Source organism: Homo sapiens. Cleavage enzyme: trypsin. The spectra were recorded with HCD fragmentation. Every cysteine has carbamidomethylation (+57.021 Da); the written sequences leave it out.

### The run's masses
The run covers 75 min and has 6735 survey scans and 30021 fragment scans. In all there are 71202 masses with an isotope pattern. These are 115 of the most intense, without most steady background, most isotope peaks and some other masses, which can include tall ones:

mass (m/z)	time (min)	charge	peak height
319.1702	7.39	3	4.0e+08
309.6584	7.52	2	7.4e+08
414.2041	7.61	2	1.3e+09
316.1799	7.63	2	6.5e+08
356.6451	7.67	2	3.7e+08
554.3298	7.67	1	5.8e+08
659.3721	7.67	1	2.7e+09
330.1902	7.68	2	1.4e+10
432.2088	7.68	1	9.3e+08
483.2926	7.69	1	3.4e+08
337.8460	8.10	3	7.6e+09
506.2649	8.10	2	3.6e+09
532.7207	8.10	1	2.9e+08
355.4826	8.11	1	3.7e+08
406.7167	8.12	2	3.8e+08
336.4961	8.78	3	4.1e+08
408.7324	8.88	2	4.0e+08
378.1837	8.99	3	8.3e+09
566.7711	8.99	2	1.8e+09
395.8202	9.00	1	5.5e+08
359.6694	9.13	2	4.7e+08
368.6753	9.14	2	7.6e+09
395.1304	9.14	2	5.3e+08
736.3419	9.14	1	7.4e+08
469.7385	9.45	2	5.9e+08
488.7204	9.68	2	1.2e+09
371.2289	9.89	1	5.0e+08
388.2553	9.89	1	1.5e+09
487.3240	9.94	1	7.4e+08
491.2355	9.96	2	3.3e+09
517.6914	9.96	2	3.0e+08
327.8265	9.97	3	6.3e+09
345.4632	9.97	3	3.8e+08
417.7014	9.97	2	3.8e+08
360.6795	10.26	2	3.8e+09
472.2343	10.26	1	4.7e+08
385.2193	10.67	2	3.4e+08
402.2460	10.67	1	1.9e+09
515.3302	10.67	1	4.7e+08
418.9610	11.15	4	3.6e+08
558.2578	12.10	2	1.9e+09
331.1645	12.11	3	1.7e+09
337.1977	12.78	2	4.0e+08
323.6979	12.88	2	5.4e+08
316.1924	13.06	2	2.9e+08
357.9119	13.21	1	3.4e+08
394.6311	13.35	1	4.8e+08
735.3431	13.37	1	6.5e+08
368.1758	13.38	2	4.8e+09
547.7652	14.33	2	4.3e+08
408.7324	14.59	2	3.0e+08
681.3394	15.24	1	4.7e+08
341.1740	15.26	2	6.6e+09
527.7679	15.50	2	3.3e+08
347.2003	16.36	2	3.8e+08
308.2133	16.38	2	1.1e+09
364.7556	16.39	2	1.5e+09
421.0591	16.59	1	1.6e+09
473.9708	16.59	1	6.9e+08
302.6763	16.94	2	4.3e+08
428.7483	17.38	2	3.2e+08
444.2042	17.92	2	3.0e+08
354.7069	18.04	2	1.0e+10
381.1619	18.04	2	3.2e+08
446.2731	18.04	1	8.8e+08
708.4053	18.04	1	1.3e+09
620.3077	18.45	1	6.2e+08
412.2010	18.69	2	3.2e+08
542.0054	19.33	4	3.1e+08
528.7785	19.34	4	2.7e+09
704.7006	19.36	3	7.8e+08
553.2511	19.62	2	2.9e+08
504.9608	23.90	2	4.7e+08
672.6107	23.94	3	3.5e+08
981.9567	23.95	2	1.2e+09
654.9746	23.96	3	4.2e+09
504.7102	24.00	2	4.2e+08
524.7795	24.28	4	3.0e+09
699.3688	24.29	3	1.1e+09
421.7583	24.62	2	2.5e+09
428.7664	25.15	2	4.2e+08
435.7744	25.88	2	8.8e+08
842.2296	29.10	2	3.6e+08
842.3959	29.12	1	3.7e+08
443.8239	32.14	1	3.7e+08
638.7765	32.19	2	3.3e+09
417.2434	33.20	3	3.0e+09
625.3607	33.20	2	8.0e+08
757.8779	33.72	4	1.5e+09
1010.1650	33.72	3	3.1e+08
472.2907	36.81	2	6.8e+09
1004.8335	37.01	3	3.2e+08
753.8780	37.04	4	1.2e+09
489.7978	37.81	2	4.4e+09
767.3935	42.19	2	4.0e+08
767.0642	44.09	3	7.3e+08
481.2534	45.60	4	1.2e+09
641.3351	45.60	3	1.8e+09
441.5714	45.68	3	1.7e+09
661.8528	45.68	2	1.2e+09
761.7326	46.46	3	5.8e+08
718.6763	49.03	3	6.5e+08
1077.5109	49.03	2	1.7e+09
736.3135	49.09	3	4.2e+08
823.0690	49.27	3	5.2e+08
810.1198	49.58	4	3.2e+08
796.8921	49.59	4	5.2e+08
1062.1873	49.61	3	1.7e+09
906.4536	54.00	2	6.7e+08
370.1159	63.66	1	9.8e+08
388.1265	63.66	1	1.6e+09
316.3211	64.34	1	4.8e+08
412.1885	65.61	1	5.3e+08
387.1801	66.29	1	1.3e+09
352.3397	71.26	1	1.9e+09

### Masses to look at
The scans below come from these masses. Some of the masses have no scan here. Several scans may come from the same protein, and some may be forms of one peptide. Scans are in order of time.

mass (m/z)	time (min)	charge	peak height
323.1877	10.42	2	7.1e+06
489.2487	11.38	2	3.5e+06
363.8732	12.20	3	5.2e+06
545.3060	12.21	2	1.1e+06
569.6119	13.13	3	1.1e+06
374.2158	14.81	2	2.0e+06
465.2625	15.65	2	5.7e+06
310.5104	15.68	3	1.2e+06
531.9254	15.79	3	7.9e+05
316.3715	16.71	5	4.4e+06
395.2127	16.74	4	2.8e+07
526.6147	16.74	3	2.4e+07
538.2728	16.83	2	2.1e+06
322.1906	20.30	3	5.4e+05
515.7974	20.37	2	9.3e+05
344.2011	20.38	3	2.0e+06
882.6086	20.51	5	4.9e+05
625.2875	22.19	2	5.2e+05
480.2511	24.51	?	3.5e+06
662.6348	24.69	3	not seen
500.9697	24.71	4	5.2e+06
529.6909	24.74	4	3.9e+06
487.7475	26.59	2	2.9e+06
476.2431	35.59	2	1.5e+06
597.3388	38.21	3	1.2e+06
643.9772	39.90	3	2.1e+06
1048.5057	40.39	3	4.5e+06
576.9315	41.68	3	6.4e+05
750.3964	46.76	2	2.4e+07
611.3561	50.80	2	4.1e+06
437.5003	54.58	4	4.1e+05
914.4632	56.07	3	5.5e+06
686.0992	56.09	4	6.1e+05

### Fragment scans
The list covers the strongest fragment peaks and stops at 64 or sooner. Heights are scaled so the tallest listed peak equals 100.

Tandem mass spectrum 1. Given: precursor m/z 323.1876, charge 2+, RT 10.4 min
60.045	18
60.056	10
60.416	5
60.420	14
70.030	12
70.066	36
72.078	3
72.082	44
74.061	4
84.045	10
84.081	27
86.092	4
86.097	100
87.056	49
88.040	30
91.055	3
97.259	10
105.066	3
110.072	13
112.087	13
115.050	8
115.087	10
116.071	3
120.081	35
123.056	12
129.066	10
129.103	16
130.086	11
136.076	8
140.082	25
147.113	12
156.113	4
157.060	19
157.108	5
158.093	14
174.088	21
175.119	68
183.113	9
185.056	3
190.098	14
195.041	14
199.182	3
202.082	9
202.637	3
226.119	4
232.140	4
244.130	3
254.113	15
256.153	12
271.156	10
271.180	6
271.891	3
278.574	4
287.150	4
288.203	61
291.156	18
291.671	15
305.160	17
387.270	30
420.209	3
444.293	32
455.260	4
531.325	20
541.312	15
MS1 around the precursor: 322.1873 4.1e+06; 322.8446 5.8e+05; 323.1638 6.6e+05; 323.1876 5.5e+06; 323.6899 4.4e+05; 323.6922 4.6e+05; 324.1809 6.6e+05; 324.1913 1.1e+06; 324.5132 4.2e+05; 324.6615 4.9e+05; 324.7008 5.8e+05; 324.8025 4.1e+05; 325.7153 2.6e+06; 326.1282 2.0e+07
Best match: SGGGVIR - moderate
Peak labels:
Imm-L/I 86.097
y1 175.119
y2 288.203
int. GG-CO 87.056
Imm-V 72.082
y4 444.293
y3 387.270
a3 174.088
a1 60.045
y6-NH3 541.312
y1-NH3 158.093
Imm-R-NH3 112.087
y6-NH3^2 271.156
b3 202.082
int. GG 115.050
y2-NH3 271.180
y1-H2O 157.108

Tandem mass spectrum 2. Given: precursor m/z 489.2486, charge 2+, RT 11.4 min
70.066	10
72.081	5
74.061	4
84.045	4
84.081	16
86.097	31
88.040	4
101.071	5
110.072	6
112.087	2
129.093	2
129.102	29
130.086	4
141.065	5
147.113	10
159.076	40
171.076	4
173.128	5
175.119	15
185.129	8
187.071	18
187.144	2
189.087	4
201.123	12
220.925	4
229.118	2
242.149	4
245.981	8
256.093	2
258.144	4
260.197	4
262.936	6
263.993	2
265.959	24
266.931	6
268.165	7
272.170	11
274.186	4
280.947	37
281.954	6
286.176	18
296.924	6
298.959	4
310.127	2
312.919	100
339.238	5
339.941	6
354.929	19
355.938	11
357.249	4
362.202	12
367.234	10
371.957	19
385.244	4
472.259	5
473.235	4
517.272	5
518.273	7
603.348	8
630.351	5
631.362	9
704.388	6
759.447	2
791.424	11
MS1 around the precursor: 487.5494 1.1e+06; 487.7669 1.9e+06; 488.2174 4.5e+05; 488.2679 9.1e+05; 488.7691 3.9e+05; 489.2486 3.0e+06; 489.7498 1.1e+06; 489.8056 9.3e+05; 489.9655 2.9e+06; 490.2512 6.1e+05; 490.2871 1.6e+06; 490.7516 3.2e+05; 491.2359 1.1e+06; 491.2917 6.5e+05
Best match: DASTLQSQK - strong
Peak labels:
a2 159.076
Imm-L/I 86.097
y1-H2O 129.102
b2 187.071
Imm-K-NH3 84.081
y3 362.202
y7 791.424
y1 147.113
y5 603.348
y6 704.388
Imm-Q 101.071
a1 88.040
y1-NH3 130.086
Imm-T 74.061
y4-NH3 473.235
Imm-Q-NH3 84.045
y2-NH3 258.144
b3-H2O 256.093

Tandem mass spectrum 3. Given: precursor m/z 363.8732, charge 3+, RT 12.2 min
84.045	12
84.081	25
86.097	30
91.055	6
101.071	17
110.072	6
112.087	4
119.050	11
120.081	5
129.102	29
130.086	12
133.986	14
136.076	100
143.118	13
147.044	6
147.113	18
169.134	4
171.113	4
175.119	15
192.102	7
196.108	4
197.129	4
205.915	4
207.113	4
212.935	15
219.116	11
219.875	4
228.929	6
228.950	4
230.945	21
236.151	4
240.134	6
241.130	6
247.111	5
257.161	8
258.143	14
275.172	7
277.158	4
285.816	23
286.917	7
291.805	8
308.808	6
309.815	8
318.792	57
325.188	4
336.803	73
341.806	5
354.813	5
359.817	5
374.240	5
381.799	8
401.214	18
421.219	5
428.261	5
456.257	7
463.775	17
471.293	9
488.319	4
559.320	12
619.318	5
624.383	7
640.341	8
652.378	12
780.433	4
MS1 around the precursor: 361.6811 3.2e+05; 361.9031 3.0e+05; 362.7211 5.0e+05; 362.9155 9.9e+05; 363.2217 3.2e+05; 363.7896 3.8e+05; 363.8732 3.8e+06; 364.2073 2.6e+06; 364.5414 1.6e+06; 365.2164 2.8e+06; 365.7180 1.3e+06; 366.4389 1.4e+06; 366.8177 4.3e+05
Best match: YTRPTPVQK - very strong
Peak labels:
Imm-Y 136.076
y1-H2O 129.102
Imm-K-NH3 84.081
y1 147.113
Imm-Q 101.071
y8^2 463.775
y2-NH3 258.143
Imm-Q-NH3 84.045
y1-NH3 130.086
y4 471.293
y2-H2O 257.161
int. TRPT 456.257
y2 275.172
b3 421.219
b5 619.318
y3 374.240
b2-H2O 247.111
y4^2 236.151
Imm-R-NH3 112.087
int. PVQ 325.188

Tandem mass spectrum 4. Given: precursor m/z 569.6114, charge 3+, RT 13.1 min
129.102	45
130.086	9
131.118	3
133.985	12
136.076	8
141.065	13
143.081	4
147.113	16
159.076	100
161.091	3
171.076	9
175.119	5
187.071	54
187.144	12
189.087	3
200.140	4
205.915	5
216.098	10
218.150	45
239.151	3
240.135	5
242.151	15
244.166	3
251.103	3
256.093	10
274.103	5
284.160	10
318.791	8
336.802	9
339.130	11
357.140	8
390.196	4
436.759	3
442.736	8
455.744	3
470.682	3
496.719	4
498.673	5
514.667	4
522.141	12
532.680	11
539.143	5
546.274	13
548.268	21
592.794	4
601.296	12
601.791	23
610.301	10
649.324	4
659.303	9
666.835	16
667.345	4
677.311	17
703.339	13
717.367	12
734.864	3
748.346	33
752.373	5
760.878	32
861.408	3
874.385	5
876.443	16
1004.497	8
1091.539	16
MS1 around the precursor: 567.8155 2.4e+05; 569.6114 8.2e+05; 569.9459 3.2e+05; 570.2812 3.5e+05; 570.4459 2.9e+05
Against scan 2, the neutral mass is about 729.33 Da heavier. The peaks in common include that scan's b2 and y1. Shifted by that mass: scan 2's y3 to 1091.539 (y11 here).
Best match: DASTLQSQKAEGTGDAK - very strong
Peak labels:
a2 159.076
b2 187.071
y1-H2O 129.102
y2 218.150
y8 748.346
y15^2 760.878
y12-NH3^2 601.791
y6 548.268
y7 677.311
y13^2 666.835
y1 147.113
y9 876.443
y11 1091.539
int. LQ 242.151
y11^2 546.274
y14^2 717.367
y12-H2O^2 601.296
int. QS 216.098
b3-H2O 256.093
y12^2 610.301
y1-NH3 130.086
int. ST-H2O 171.076
y7-H2O 659.303
b4-H2O 357.140
y10 1004.497
y15-NH3^2 752.373
b3 274.103
y4 390.196
y2-H2O 200.140
int. ST 189.087
int. ST-CO 161.091

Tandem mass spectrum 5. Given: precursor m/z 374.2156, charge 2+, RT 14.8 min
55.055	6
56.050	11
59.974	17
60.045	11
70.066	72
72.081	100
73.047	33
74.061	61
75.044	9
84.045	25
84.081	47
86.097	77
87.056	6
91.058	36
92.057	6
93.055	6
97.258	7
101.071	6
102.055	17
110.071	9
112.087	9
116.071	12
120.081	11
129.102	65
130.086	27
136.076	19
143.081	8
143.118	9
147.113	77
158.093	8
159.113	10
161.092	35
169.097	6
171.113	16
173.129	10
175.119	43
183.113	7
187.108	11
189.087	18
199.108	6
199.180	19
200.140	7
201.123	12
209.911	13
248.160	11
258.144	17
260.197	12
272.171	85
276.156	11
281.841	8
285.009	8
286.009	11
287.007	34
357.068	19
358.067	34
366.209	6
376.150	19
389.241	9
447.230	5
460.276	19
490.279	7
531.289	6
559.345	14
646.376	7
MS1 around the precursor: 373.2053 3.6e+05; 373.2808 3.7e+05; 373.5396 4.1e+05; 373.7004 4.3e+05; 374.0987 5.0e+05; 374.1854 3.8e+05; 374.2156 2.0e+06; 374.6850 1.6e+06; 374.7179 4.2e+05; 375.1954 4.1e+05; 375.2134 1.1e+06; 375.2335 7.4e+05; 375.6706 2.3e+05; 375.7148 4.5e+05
Best match: TSVALEK - very strong
Peak labels:
Imm-V 72.081
y1 147.113
Imm-L/I 86.097
y1-H2O 129.102
a1 74.061
Imm-K-NH3 84.081
a2 161.092
y1-NH3 130.086
Imm-E-H2O 84.045
y4 460.276
b2 189.087
y2-H2O 258.144
Imm-E 102.055
y5 559.345
Imm-S 60.045
y2 276.156
y3 389.241
y6 646.376

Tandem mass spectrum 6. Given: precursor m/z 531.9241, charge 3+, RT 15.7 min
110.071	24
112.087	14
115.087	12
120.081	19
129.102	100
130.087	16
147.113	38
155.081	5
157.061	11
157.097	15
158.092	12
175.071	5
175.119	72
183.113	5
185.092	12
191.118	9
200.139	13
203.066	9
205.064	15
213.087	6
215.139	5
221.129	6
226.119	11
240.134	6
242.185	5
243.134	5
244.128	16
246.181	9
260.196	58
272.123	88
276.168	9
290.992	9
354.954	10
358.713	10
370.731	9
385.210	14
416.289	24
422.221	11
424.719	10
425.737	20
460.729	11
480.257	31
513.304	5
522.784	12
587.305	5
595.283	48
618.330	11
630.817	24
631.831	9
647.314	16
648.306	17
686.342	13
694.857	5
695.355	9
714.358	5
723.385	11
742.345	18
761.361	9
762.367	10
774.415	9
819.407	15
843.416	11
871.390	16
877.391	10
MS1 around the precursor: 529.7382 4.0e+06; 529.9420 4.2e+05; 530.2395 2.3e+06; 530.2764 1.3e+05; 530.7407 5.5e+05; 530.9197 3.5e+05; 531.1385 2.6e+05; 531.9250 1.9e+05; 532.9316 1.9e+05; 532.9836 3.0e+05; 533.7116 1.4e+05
Best match: NIRDNEEKDSAFR - strong
Peak labels:
y1 175.119
y5 595.283
y4 480.257
Imm-F 120.081
b6 742.345
b7 871.390
Imm-R-NH3 112.087
a2 200.139
y1-NH3 158.092
y6 723.385
a6 714.358

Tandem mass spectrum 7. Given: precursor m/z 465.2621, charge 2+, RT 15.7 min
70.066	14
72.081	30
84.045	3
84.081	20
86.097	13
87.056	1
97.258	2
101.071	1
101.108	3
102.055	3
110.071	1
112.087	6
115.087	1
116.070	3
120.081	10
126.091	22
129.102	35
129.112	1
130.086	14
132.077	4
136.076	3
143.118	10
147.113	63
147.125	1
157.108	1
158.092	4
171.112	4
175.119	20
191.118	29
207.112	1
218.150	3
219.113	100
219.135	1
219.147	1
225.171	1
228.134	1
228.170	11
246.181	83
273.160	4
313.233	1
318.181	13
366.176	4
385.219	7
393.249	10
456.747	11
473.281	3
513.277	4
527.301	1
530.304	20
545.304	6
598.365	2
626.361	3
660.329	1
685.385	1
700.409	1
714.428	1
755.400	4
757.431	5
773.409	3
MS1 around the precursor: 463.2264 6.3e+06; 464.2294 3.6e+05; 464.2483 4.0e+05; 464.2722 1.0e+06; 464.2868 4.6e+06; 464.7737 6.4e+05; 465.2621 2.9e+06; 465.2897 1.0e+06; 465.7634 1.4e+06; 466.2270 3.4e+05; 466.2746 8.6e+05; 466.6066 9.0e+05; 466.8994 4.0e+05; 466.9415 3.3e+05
Best match: RLDQLER - strong
Peak labels:
y1 175.119
Imm-L/I 86.097
prec-NH3^2 456.747
b3 385.219
Imm-R-NH3 112.087
y4 545.304
b4 513.277
y1-NH3 158.092
b6 755.400
Imm-E-H2O 84.045
Imm-E 102.055
y6 773.409
b5 626.361
a5 598.365
a1 129.112
y5 660.329
Imm-Q 101.071
y1-H2O 157.108

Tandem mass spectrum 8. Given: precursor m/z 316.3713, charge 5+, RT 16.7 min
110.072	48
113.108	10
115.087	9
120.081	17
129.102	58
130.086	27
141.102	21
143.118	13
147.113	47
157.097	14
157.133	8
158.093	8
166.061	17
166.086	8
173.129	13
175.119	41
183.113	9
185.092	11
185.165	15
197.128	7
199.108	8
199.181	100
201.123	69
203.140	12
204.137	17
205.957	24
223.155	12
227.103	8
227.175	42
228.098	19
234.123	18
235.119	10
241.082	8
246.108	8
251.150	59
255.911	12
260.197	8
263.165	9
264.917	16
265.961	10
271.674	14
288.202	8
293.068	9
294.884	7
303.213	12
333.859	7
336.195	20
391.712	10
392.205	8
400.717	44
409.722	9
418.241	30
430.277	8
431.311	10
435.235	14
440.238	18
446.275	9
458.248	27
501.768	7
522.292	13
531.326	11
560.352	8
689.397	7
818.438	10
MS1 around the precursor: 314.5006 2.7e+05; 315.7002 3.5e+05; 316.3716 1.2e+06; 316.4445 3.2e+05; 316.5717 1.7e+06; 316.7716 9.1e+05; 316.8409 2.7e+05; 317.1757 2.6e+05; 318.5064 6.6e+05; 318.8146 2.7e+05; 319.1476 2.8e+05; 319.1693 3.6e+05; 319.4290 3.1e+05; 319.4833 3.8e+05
Best match: DLLHPSPEEEKRK - very strong
Peak labels:
a2 201.123
y1-H2O 129.102
Imm-H 110.072
y1 147.113
y6-H2O^2 400.717
y7^2 458.248
y1-NH3 130.086
y5-H2O^2 336.195
y4-H2O^2 271.674
int. LHPS 435.235
y2 303.213
y6 818.438
y3 431.311
y6^2 409.722
y4 560.352
y8^2 501.768
y5 689.397

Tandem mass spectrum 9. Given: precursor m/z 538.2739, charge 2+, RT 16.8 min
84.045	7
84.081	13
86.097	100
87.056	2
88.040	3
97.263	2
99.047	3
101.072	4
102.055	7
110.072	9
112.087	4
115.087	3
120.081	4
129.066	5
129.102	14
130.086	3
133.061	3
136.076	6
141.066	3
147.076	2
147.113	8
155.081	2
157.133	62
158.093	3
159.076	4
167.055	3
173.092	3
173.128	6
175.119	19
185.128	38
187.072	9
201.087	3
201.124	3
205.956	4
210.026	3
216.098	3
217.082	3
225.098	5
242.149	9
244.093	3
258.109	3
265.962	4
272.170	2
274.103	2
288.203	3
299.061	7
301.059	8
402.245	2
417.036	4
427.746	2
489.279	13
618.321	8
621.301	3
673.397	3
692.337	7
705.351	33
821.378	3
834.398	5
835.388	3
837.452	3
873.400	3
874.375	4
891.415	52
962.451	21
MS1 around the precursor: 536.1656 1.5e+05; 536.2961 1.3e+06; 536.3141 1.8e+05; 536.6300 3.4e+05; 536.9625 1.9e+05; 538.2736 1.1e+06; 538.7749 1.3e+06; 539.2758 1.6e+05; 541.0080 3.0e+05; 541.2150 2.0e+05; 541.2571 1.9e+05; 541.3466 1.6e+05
Best match: LAGESESNLR - very strong
Peak labels:
Imm-L/I 86.097
a2 157.133
y8 891.415
b2 185.128
y6 705.351
y9 962.451
y1 175.119
y4 489.279
b3 242.149
int. GE 187.072
y5 618.321
Imm-E 102.055
Imm-E-H2O 84.045
y7 834.398
int. AG 129.066
int. GE-CO 159.076
int. AG-CO 101.072
Imm-R-NH3 112.087
y1-NH3 158.093
int. AGE 258.109
y2 288.203
y8-H2O 873.400
int. ES 217.082
int. GES 274.103
Imm-N 87.056
y3 402.245

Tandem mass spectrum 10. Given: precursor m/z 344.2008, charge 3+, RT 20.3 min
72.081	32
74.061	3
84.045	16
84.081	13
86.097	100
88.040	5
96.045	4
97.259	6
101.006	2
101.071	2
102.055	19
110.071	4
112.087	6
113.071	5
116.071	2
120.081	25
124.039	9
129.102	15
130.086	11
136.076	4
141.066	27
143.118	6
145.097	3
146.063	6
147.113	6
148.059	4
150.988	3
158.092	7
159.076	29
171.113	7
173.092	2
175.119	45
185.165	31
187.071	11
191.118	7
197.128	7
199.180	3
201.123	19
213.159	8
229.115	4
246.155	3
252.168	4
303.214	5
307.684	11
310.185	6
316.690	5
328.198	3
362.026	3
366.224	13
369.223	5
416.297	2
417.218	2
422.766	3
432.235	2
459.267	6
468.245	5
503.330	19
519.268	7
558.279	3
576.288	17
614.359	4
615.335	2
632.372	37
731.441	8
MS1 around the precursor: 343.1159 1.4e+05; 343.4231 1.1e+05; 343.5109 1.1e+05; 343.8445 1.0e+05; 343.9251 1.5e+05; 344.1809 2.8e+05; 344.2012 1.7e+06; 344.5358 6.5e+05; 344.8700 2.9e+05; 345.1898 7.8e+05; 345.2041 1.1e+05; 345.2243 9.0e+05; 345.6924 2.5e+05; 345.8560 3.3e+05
Best match: GELVESLKR - very strong
Peak labels:
Imm-L/I 86.097
y1 175.119
y5 632.372
Imm-V 72.081
int. LV-CO 185.165
a2 159.076
int. SL 201.123
y4 503.330
Imm-E 102.055
Imm-E-H2O 84.045
Imm-K-NH3 84.081
y6^2 366.224
y5-H2O^2 307.684
b2 187.071
int. LV 213.159
y6 731.441
y1-NH3 158.092
Imm-R-NH3 112.087
y5^2 316.690
y2 303.214
y5-H2O 614.359
y4^2 252.168
y7^2 422.766
y3 416.297

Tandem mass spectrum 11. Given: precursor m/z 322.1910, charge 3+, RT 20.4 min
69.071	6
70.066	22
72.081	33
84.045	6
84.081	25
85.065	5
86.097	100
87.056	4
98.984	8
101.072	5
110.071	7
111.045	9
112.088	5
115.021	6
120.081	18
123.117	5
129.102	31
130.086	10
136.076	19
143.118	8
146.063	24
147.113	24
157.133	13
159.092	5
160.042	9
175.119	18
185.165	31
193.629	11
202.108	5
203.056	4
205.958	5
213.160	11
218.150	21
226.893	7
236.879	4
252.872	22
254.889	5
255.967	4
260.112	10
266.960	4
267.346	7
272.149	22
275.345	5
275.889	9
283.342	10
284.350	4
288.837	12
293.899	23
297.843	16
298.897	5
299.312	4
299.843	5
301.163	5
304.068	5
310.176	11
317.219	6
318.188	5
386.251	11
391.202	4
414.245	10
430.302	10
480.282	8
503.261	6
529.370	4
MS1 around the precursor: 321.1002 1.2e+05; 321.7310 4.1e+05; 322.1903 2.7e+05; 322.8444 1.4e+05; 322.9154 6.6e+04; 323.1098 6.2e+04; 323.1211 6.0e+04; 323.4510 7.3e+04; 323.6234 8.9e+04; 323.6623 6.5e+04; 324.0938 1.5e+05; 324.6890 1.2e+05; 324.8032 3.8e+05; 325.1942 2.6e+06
Best match: SRGIAGLYK - very strong
Peak labels:
Imm-L/I 86.097
y1-H2O 129.102
Imm-K-NH3 84.081
y1 147.113
Imm-Y 136.076
y2 310.176
a4 386.251
y1-NH3 130.086
b4 414.245
y4 480.282
Imm-R-NH3 112.088
b3 301.163

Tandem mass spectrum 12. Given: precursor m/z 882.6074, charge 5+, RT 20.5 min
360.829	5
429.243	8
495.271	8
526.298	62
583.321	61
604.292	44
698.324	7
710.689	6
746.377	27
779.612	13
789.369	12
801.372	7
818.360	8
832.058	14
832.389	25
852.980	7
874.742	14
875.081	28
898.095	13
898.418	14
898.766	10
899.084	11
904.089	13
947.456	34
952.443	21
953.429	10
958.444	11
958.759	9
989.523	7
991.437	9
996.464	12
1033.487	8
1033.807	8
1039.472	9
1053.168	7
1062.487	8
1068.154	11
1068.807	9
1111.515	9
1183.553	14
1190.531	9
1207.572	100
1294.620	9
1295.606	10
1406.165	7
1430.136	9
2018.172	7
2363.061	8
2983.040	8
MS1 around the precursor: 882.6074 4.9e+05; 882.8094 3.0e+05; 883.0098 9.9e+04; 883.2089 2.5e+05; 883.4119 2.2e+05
Best match: KQPHGGQQKPSYGSGYQSHQGQQQSYNQSPYSNYGPPQGK isolated at M+1 - weak; else KQPHGGQQKPSYGSGYQSHQGQQQSYN(deam)QSPYSNYGPPQGK - very weak; else KQPHGGQQKPSYGSGYQSHQGQQQ(deam)SYNQSPYSNYGPPQGK - very weak; else KQPHGGQQKPSYGSGYQSHQGQQ(deam)QSYNQSPYSNYGPPQGK - very weak
Peak labels (best match):
y11 1207.572
y5 526.298
y6 583.321
y11^2 604.292
y9 947.456
b24^3 13C 875.081
y7 746.377
b23^3 13C 832.389
b23^3 832.058
b24^3 874.742
b22^2 1183.553
b22^3 789.369
b18^2 958.444
y12 1294.620
y11-NH3 1190.531
b9^2 495.271
y4 429.243
b9 989.523

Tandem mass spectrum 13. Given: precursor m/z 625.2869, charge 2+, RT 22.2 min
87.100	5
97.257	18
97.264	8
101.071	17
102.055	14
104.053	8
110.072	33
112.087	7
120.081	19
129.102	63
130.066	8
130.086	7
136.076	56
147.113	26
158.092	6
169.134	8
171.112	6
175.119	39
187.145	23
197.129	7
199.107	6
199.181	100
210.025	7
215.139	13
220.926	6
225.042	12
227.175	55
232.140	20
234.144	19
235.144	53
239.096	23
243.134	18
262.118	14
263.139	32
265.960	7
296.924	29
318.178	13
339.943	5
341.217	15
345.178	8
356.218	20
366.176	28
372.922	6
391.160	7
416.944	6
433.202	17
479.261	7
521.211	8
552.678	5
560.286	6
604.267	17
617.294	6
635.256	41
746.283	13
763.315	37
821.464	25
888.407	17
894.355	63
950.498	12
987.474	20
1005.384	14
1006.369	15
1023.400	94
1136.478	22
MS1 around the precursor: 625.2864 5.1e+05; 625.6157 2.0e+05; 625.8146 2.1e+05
Best match: ILEMQNCEGR - very strong
Peak labels:
a2 199.181
y8 1023.400
y7 894.355
b2 227.175
y5 635.256
y1 175.119
y6 763.315
y9 1136.478
y2 232.140
b3 356.218
int. LE 243.134
Imm-Q 101.071
y8-NH3 1006.369
y8-H2O 1005.384
Imm-E 102.055
int. LE-CO 215.139
y6-NH3 746.283
y4 521.211
Imm-M 104.053
Imm-R-NH3 112.087
y1-NH3 158.092

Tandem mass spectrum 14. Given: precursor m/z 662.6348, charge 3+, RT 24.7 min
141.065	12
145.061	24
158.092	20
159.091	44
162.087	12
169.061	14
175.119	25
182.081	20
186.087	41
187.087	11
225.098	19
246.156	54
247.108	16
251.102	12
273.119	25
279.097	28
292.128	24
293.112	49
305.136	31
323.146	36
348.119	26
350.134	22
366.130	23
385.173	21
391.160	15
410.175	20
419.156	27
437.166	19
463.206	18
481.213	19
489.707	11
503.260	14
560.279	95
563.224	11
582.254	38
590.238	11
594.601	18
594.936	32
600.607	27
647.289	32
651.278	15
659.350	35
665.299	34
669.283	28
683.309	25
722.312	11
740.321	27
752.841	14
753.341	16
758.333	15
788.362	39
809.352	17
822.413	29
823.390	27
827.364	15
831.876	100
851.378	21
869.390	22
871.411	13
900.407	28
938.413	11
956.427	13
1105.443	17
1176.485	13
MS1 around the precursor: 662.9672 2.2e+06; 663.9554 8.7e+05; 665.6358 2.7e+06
Best match: unknown

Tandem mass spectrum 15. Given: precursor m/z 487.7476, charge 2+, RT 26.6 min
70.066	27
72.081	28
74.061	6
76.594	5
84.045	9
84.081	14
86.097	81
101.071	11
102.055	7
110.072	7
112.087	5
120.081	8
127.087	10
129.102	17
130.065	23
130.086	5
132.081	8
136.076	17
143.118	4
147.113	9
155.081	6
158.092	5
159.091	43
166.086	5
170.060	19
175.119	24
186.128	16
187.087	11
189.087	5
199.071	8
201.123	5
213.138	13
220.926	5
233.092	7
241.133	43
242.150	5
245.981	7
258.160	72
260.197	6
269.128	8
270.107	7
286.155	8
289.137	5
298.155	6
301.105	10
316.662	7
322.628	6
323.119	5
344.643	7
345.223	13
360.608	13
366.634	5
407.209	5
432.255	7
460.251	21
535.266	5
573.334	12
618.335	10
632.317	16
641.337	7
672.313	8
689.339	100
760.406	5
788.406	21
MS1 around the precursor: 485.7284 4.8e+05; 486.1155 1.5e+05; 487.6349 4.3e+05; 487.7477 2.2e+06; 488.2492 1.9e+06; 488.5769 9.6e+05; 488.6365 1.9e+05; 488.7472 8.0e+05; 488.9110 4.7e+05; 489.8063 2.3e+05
Best match: unknown

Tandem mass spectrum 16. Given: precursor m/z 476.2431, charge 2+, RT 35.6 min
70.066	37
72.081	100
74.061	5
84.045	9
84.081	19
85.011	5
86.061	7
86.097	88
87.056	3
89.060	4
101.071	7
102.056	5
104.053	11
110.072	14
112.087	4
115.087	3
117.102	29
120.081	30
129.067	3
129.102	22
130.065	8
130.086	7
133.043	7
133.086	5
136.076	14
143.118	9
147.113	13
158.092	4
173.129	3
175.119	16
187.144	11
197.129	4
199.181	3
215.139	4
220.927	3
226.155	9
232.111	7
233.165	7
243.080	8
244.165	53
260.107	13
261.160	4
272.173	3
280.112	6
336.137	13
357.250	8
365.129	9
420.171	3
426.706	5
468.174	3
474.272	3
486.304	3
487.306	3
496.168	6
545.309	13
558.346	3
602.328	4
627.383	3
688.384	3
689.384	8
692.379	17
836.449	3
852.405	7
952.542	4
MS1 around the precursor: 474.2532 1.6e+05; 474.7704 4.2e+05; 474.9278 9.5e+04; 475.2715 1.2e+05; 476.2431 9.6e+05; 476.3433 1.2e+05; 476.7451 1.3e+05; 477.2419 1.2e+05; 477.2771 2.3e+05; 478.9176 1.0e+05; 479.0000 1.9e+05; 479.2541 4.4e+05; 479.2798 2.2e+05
Best match: VCFGMLPK - very strong
Peak labels:
Imm-V 72.081
Imm-L/I 86.097
y2 244.165
Imm-P 70.066
Imm-F 120.081
y1-H2O 129.102
Imm-K-NH3 84.081
y6 692.379
y5 545.309
y1 147.113
int. FGM 336.137
b2 260.107
Imm-M 104.053
y2-H2O 226.155
int. CFG 365.129
y3 357.250
y7 852.405
y1-NH3 130.086
Imm-C(cam) 133.043
a2 232.111
int. CFGM 496.168
y7^2 426.706

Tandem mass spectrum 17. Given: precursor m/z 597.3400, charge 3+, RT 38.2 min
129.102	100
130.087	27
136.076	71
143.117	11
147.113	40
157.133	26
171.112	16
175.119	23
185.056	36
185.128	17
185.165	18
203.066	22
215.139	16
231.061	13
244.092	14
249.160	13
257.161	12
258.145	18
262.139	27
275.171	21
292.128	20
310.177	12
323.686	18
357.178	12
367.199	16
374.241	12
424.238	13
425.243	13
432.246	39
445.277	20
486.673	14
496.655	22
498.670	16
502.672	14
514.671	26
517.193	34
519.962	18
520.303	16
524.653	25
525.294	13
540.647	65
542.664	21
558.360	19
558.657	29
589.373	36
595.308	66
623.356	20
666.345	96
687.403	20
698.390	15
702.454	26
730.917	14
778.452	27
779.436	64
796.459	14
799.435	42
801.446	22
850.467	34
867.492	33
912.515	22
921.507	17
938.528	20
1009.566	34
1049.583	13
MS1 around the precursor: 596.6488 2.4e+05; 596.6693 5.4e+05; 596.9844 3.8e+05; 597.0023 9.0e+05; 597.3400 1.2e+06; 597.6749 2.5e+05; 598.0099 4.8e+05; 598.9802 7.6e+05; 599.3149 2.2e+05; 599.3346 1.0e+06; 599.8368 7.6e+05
Best match: KIYLAIESANELAVQK - very strong
Peak labels:
y1-H2O 129.102
Imm-Y 136.076
y1 147.113
b5 589.373
y1-NH3 130.087
b6 702.454
y7 801.446
y2 275.171
y4 445.277
y6 687.403
y5 558.360
y2-NH3 258.145
y2-H2O 257.161
y3 374.241
Probably co-isolated: DDPSKPVHLTAFLGYK/3 at m/z 596.65, with b2 231.061, y2 310.177, y3 367.199, y6 698.390, y7 799.435, y8 912.515, y9 1049.583

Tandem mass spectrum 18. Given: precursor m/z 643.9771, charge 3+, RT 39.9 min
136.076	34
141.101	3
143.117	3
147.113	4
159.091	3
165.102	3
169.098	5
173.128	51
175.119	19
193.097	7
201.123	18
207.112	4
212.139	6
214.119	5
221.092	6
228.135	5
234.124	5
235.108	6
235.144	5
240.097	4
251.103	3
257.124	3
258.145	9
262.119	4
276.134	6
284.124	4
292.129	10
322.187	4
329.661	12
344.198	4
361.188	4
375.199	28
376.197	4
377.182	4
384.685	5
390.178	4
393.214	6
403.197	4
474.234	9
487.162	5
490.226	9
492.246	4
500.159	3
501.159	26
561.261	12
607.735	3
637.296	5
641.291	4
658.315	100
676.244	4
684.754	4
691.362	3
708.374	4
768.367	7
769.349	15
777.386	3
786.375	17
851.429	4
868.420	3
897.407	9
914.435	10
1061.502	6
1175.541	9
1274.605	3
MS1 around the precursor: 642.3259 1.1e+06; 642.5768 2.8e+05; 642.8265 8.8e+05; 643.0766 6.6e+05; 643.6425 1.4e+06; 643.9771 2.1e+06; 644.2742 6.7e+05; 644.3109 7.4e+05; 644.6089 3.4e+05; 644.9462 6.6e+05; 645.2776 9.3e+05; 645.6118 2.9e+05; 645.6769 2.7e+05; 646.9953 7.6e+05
Best match: no reliable match

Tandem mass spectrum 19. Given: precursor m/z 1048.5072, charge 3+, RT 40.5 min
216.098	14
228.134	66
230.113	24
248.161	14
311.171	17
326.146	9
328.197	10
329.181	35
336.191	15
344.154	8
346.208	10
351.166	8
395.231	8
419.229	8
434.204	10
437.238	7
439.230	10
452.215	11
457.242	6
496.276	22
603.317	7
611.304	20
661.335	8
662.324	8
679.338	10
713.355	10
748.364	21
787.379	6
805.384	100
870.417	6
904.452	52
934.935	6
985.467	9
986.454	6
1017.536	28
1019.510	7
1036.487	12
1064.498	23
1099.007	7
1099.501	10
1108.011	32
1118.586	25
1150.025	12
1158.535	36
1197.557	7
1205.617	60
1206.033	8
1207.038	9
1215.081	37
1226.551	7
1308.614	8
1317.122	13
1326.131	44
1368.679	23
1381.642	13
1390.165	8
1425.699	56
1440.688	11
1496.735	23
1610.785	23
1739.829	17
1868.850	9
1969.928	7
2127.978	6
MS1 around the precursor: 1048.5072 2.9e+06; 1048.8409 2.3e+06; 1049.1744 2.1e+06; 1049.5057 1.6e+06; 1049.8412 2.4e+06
Best match: YQAIASNSKIYFGSNIPNM(ox)FVDSSCALK isolated at M+2 - very weak; else ETFTLYYRQAEEPDSPDSVSSWHLKR isolated at M+2 - very weak
More than one peptide fits the precursor and some of the fragments.
Peak labels (best match):
y26^2 1425.699
b24^2 1326.131
b12-H2O 1368.679
b7 748.364
b24-H2O^2 1317.122
b13-H2O^2 713.355
y25^2 1390.165

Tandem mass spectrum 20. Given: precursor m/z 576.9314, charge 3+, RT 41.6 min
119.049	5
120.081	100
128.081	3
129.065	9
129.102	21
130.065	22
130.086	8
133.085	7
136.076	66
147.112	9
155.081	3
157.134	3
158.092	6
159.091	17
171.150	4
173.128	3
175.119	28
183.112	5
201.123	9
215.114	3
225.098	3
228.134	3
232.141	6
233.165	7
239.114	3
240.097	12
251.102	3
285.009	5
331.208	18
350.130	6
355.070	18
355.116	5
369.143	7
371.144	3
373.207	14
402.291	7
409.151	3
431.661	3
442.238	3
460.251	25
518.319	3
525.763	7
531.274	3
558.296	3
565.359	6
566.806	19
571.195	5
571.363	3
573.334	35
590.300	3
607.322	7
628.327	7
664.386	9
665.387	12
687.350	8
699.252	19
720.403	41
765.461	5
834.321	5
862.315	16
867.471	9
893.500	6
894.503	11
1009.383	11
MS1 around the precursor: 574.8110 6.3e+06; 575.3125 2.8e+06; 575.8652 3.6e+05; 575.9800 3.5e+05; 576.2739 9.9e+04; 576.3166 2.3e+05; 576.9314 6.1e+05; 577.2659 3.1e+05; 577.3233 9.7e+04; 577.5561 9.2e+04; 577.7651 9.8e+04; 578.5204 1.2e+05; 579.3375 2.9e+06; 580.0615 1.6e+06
Best match: CGHSEQYFFLEVGR - very strong
Peak labels:
Imm-F 120.081
Imm-Y 136.076
y6 720.403
y5 573.334
y1 175.119
y4 460.251
b6 699.252
y3 331.208
b7 862.315
b8 1009.383
y7 867.471
y2 232.141
y1-NH3 158.092
b6^2 350.130
a7 834.321
b3 355.116
b5 571.195
b7^2 431.661
int. HS 225.098
y2-NH3 215.114
y4-H2O 442.238

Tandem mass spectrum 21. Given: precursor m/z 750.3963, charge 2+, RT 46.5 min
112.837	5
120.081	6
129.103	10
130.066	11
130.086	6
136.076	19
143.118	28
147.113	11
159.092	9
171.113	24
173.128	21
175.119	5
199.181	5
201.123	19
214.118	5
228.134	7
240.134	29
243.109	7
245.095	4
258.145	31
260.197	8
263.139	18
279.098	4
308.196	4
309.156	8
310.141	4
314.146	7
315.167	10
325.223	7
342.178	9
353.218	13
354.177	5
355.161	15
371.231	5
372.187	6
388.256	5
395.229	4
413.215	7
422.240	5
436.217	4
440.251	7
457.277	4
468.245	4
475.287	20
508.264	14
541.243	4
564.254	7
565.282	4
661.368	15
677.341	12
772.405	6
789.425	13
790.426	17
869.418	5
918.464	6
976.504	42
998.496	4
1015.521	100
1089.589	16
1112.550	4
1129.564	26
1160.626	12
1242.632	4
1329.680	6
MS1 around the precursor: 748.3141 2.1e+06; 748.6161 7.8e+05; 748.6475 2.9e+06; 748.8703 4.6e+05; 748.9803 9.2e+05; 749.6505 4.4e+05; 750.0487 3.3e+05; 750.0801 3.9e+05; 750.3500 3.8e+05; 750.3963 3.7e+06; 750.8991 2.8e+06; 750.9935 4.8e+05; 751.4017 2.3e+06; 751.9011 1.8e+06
Best match: GISLNPEQWSQLK - very strong
Peak labels:
y8 1015.521
b3 258.145
b3-H2O 240.134
a2 143.118
y9 1129.564
b2 171.113
int. IS-CO 173.128
y4 475.287
int. IS 201.123
y5 661.368
int. PEQ 355.161
y8^2 508.264
b4-H2O 353.218
y6 789.425
y1 147.113
y1-H2O 129.103
int. SLN 315.167
Imm-W 159.092
y2 260.197
int. LN 228.134
y7 918.464
y1-NH3 130.086
y6-NH3 772.405
y11 1329.680
b4 371.231
y3 388.256
int. PEQW 541.243
y4-H2O 457.277
y8-NH3 998.496
b5-NH3 468.245
y9^2 565.282

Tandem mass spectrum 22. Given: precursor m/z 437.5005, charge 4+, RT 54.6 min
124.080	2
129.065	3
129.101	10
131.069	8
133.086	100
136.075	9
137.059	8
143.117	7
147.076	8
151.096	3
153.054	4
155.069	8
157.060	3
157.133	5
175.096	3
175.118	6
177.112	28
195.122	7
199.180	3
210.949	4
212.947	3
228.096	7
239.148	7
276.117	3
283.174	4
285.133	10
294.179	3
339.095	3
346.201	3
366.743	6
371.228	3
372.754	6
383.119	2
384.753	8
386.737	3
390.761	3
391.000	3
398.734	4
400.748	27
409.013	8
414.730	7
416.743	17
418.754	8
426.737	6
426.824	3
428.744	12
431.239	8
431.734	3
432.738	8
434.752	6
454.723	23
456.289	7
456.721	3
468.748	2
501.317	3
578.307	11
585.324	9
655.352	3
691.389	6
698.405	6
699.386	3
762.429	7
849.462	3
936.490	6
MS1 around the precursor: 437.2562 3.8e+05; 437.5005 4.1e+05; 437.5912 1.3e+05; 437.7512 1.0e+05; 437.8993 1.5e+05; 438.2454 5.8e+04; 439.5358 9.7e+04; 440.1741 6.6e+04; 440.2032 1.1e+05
Best match: LKVDELISSAIFHFK - strong
Peak labels:
y4 578.307
y1-H2O 129.101
b5 585.324
y3 431.239
y6 762.429
b4 456.289
b6 698.405
y5 691.389
y8 936.490
y2 294.179
y7 849.462
y5^2 346.201
y8^2 468.748

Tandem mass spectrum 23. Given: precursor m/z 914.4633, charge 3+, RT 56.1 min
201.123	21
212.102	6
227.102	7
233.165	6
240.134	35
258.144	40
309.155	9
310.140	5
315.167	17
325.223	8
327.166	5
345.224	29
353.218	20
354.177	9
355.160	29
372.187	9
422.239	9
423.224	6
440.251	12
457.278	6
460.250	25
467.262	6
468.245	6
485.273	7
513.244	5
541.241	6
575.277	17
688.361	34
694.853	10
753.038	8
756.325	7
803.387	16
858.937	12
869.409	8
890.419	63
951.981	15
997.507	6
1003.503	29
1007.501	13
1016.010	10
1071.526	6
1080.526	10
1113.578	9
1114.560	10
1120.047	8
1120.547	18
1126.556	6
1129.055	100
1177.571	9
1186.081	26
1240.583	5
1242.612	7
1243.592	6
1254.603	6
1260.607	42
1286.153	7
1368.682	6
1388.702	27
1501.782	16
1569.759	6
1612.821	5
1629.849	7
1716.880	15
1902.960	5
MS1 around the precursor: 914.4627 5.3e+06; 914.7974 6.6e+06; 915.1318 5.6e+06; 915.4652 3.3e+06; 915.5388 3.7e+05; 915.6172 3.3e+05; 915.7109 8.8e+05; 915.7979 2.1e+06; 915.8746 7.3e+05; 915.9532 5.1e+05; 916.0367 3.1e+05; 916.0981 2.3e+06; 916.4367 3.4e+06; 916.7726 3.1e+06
Relative to scan 21, this peptide measures about 1241.59 Da heavier. Recurring here: scan 21's b3. Moved by the same mass: scan 21's y1 to 1388.702 (y12 here), y2 to 1501.782 (y13 here), y3 to 1629.849 (y14 here), y4 to 1716.880 (y15 here), y5 to 1902.960 (y16 here).
Best match: GISLNPEQWSQLKEQISDIDDAVR - very strong
Peak labels:
y19^2 1129.055
y8 890.419
y11 1260.607
b3 258.144
b3-H2O 240.134
y6 688.361
y3 345.224
int. PEQ 355.160
y9 1003.503
y12 1388.702
y20^2 1186.081
y4 460.250
int. IS 201.123
b4-H2O 353.218
y19-NH3^2 1120.547
y5 575.277
int. SLN 315.167
y7 803.387
y13 1501.782
y15 1716.880
y16^2 951.981
b9-H2O 1007.501
y15^2 858.937
y12^2 694.853
y17^2 1016.010
y18^2 1080.526
y20-NH3^2 1177.571
y19-H2O^2 1120.047
b5 485.273
int. PE 227.102
y14 1629.849
int. PEQWSQ 756.325
y21^2 1242.612
b5-NH3 468.245
int. NP 212.102
b5-H2O 467.262
int. PEQW 541.241
a5 457.278
y18-H2O^2 1071.526
y16 1902.960
b11 1240.583
y14-NH3 1612.821

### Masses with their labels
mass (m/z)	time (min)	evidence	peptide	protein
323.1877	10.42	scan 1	SGGGVIR (uncertain)	SRSF1 (or a close relative), if the peptide is right
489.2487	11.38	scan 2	DASTLQSQK	HMGN4
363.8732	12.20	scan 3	YTRPTPVQK	DDX3X (or a close relative)
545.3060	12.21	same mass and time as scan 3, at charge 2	YTRPTPVQK	DDX3X (or a close relative)
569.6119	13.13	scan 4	DASTLQSQKAEGTGDAK	HMGN4
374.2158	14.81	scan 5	TSVALEK	CWC25 (or a close relative)
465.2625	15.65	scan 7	RLDQLER	CCDC124
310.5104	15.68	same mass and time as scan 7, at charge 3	RLDQLER	CCDC124
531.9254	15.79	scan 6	NIRDNEEKDSAFR	TNPO1 (or a close relative)
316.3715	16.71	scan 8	DLLHPSPEEEKRK	RPS27
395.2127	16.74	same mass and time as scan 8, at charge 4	DLLHPSPEEEKRK	RPS27
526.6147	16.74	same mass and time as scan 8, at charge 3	DLLHPSPEEEKRK	RPS27
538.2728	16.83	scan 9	LAGESESNLR	VCP
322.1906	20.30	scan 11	SRGIAGLYK	SLC25A22
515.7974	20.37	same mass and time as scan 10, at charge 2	GELVESLKR	AUP1
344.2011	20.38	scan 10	GELVESLKR	AUP1
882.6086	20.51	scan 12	KQPHGGQQKPSYGSGYQSHQGQQQSYNQSPYSNYGPPQGK isolated at M+1 (uncertain)	ILF3, if the peptide is right
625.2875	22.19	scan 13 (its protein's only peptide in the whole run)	ILEMQNCEGR	INPP5K (rests on one peptide)
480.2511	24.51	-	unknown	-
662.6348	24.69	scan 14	unknown	-
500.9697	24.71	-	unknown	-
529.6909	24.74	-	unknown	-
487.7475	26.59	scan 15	unknown	-
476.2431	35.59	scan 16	VCFGMLPK	PTRH2
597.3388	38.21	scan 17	KIYLAIESANELAVQK	DDX46
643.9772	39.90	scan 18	unknown	-
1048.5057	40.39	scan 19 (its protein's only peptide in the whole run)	YQAIASNSKIYFGSNIPNM(ox)FVDSSCALK isolated at M+2 (only a guess)	ERLIN1, if the peptide is right (rests on one peptide)
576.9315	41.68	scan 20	CGHSEQYFFLEVGR	IRS4
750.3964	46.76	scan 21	GISLNPEQWSQLK	SUB1
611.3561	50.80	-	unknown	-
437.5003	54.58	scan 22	LKVDELISSAIFHFK	IFIT5
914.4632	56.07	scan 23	GISLNPEQWSQLKEQISDIDDAVR	SUB1
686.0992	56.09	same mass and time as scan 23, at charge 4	GISLNPEQWSQLKEQISDIDDAVR	SUB1

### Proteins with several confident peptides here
- Scans 2 and 4: 2 peptides of High mobility group nucleosome-binding domain-containing protein 4 (HMGN4, O00479). These scans cover residues 74-90 of its 90 residues.
- Scans 21 and 23: 2 peptides of Activated RNA polymerase II transcriptional coactivator p15 (SUB1, P53999). These scans cover residues 102-125 of its 127 residues.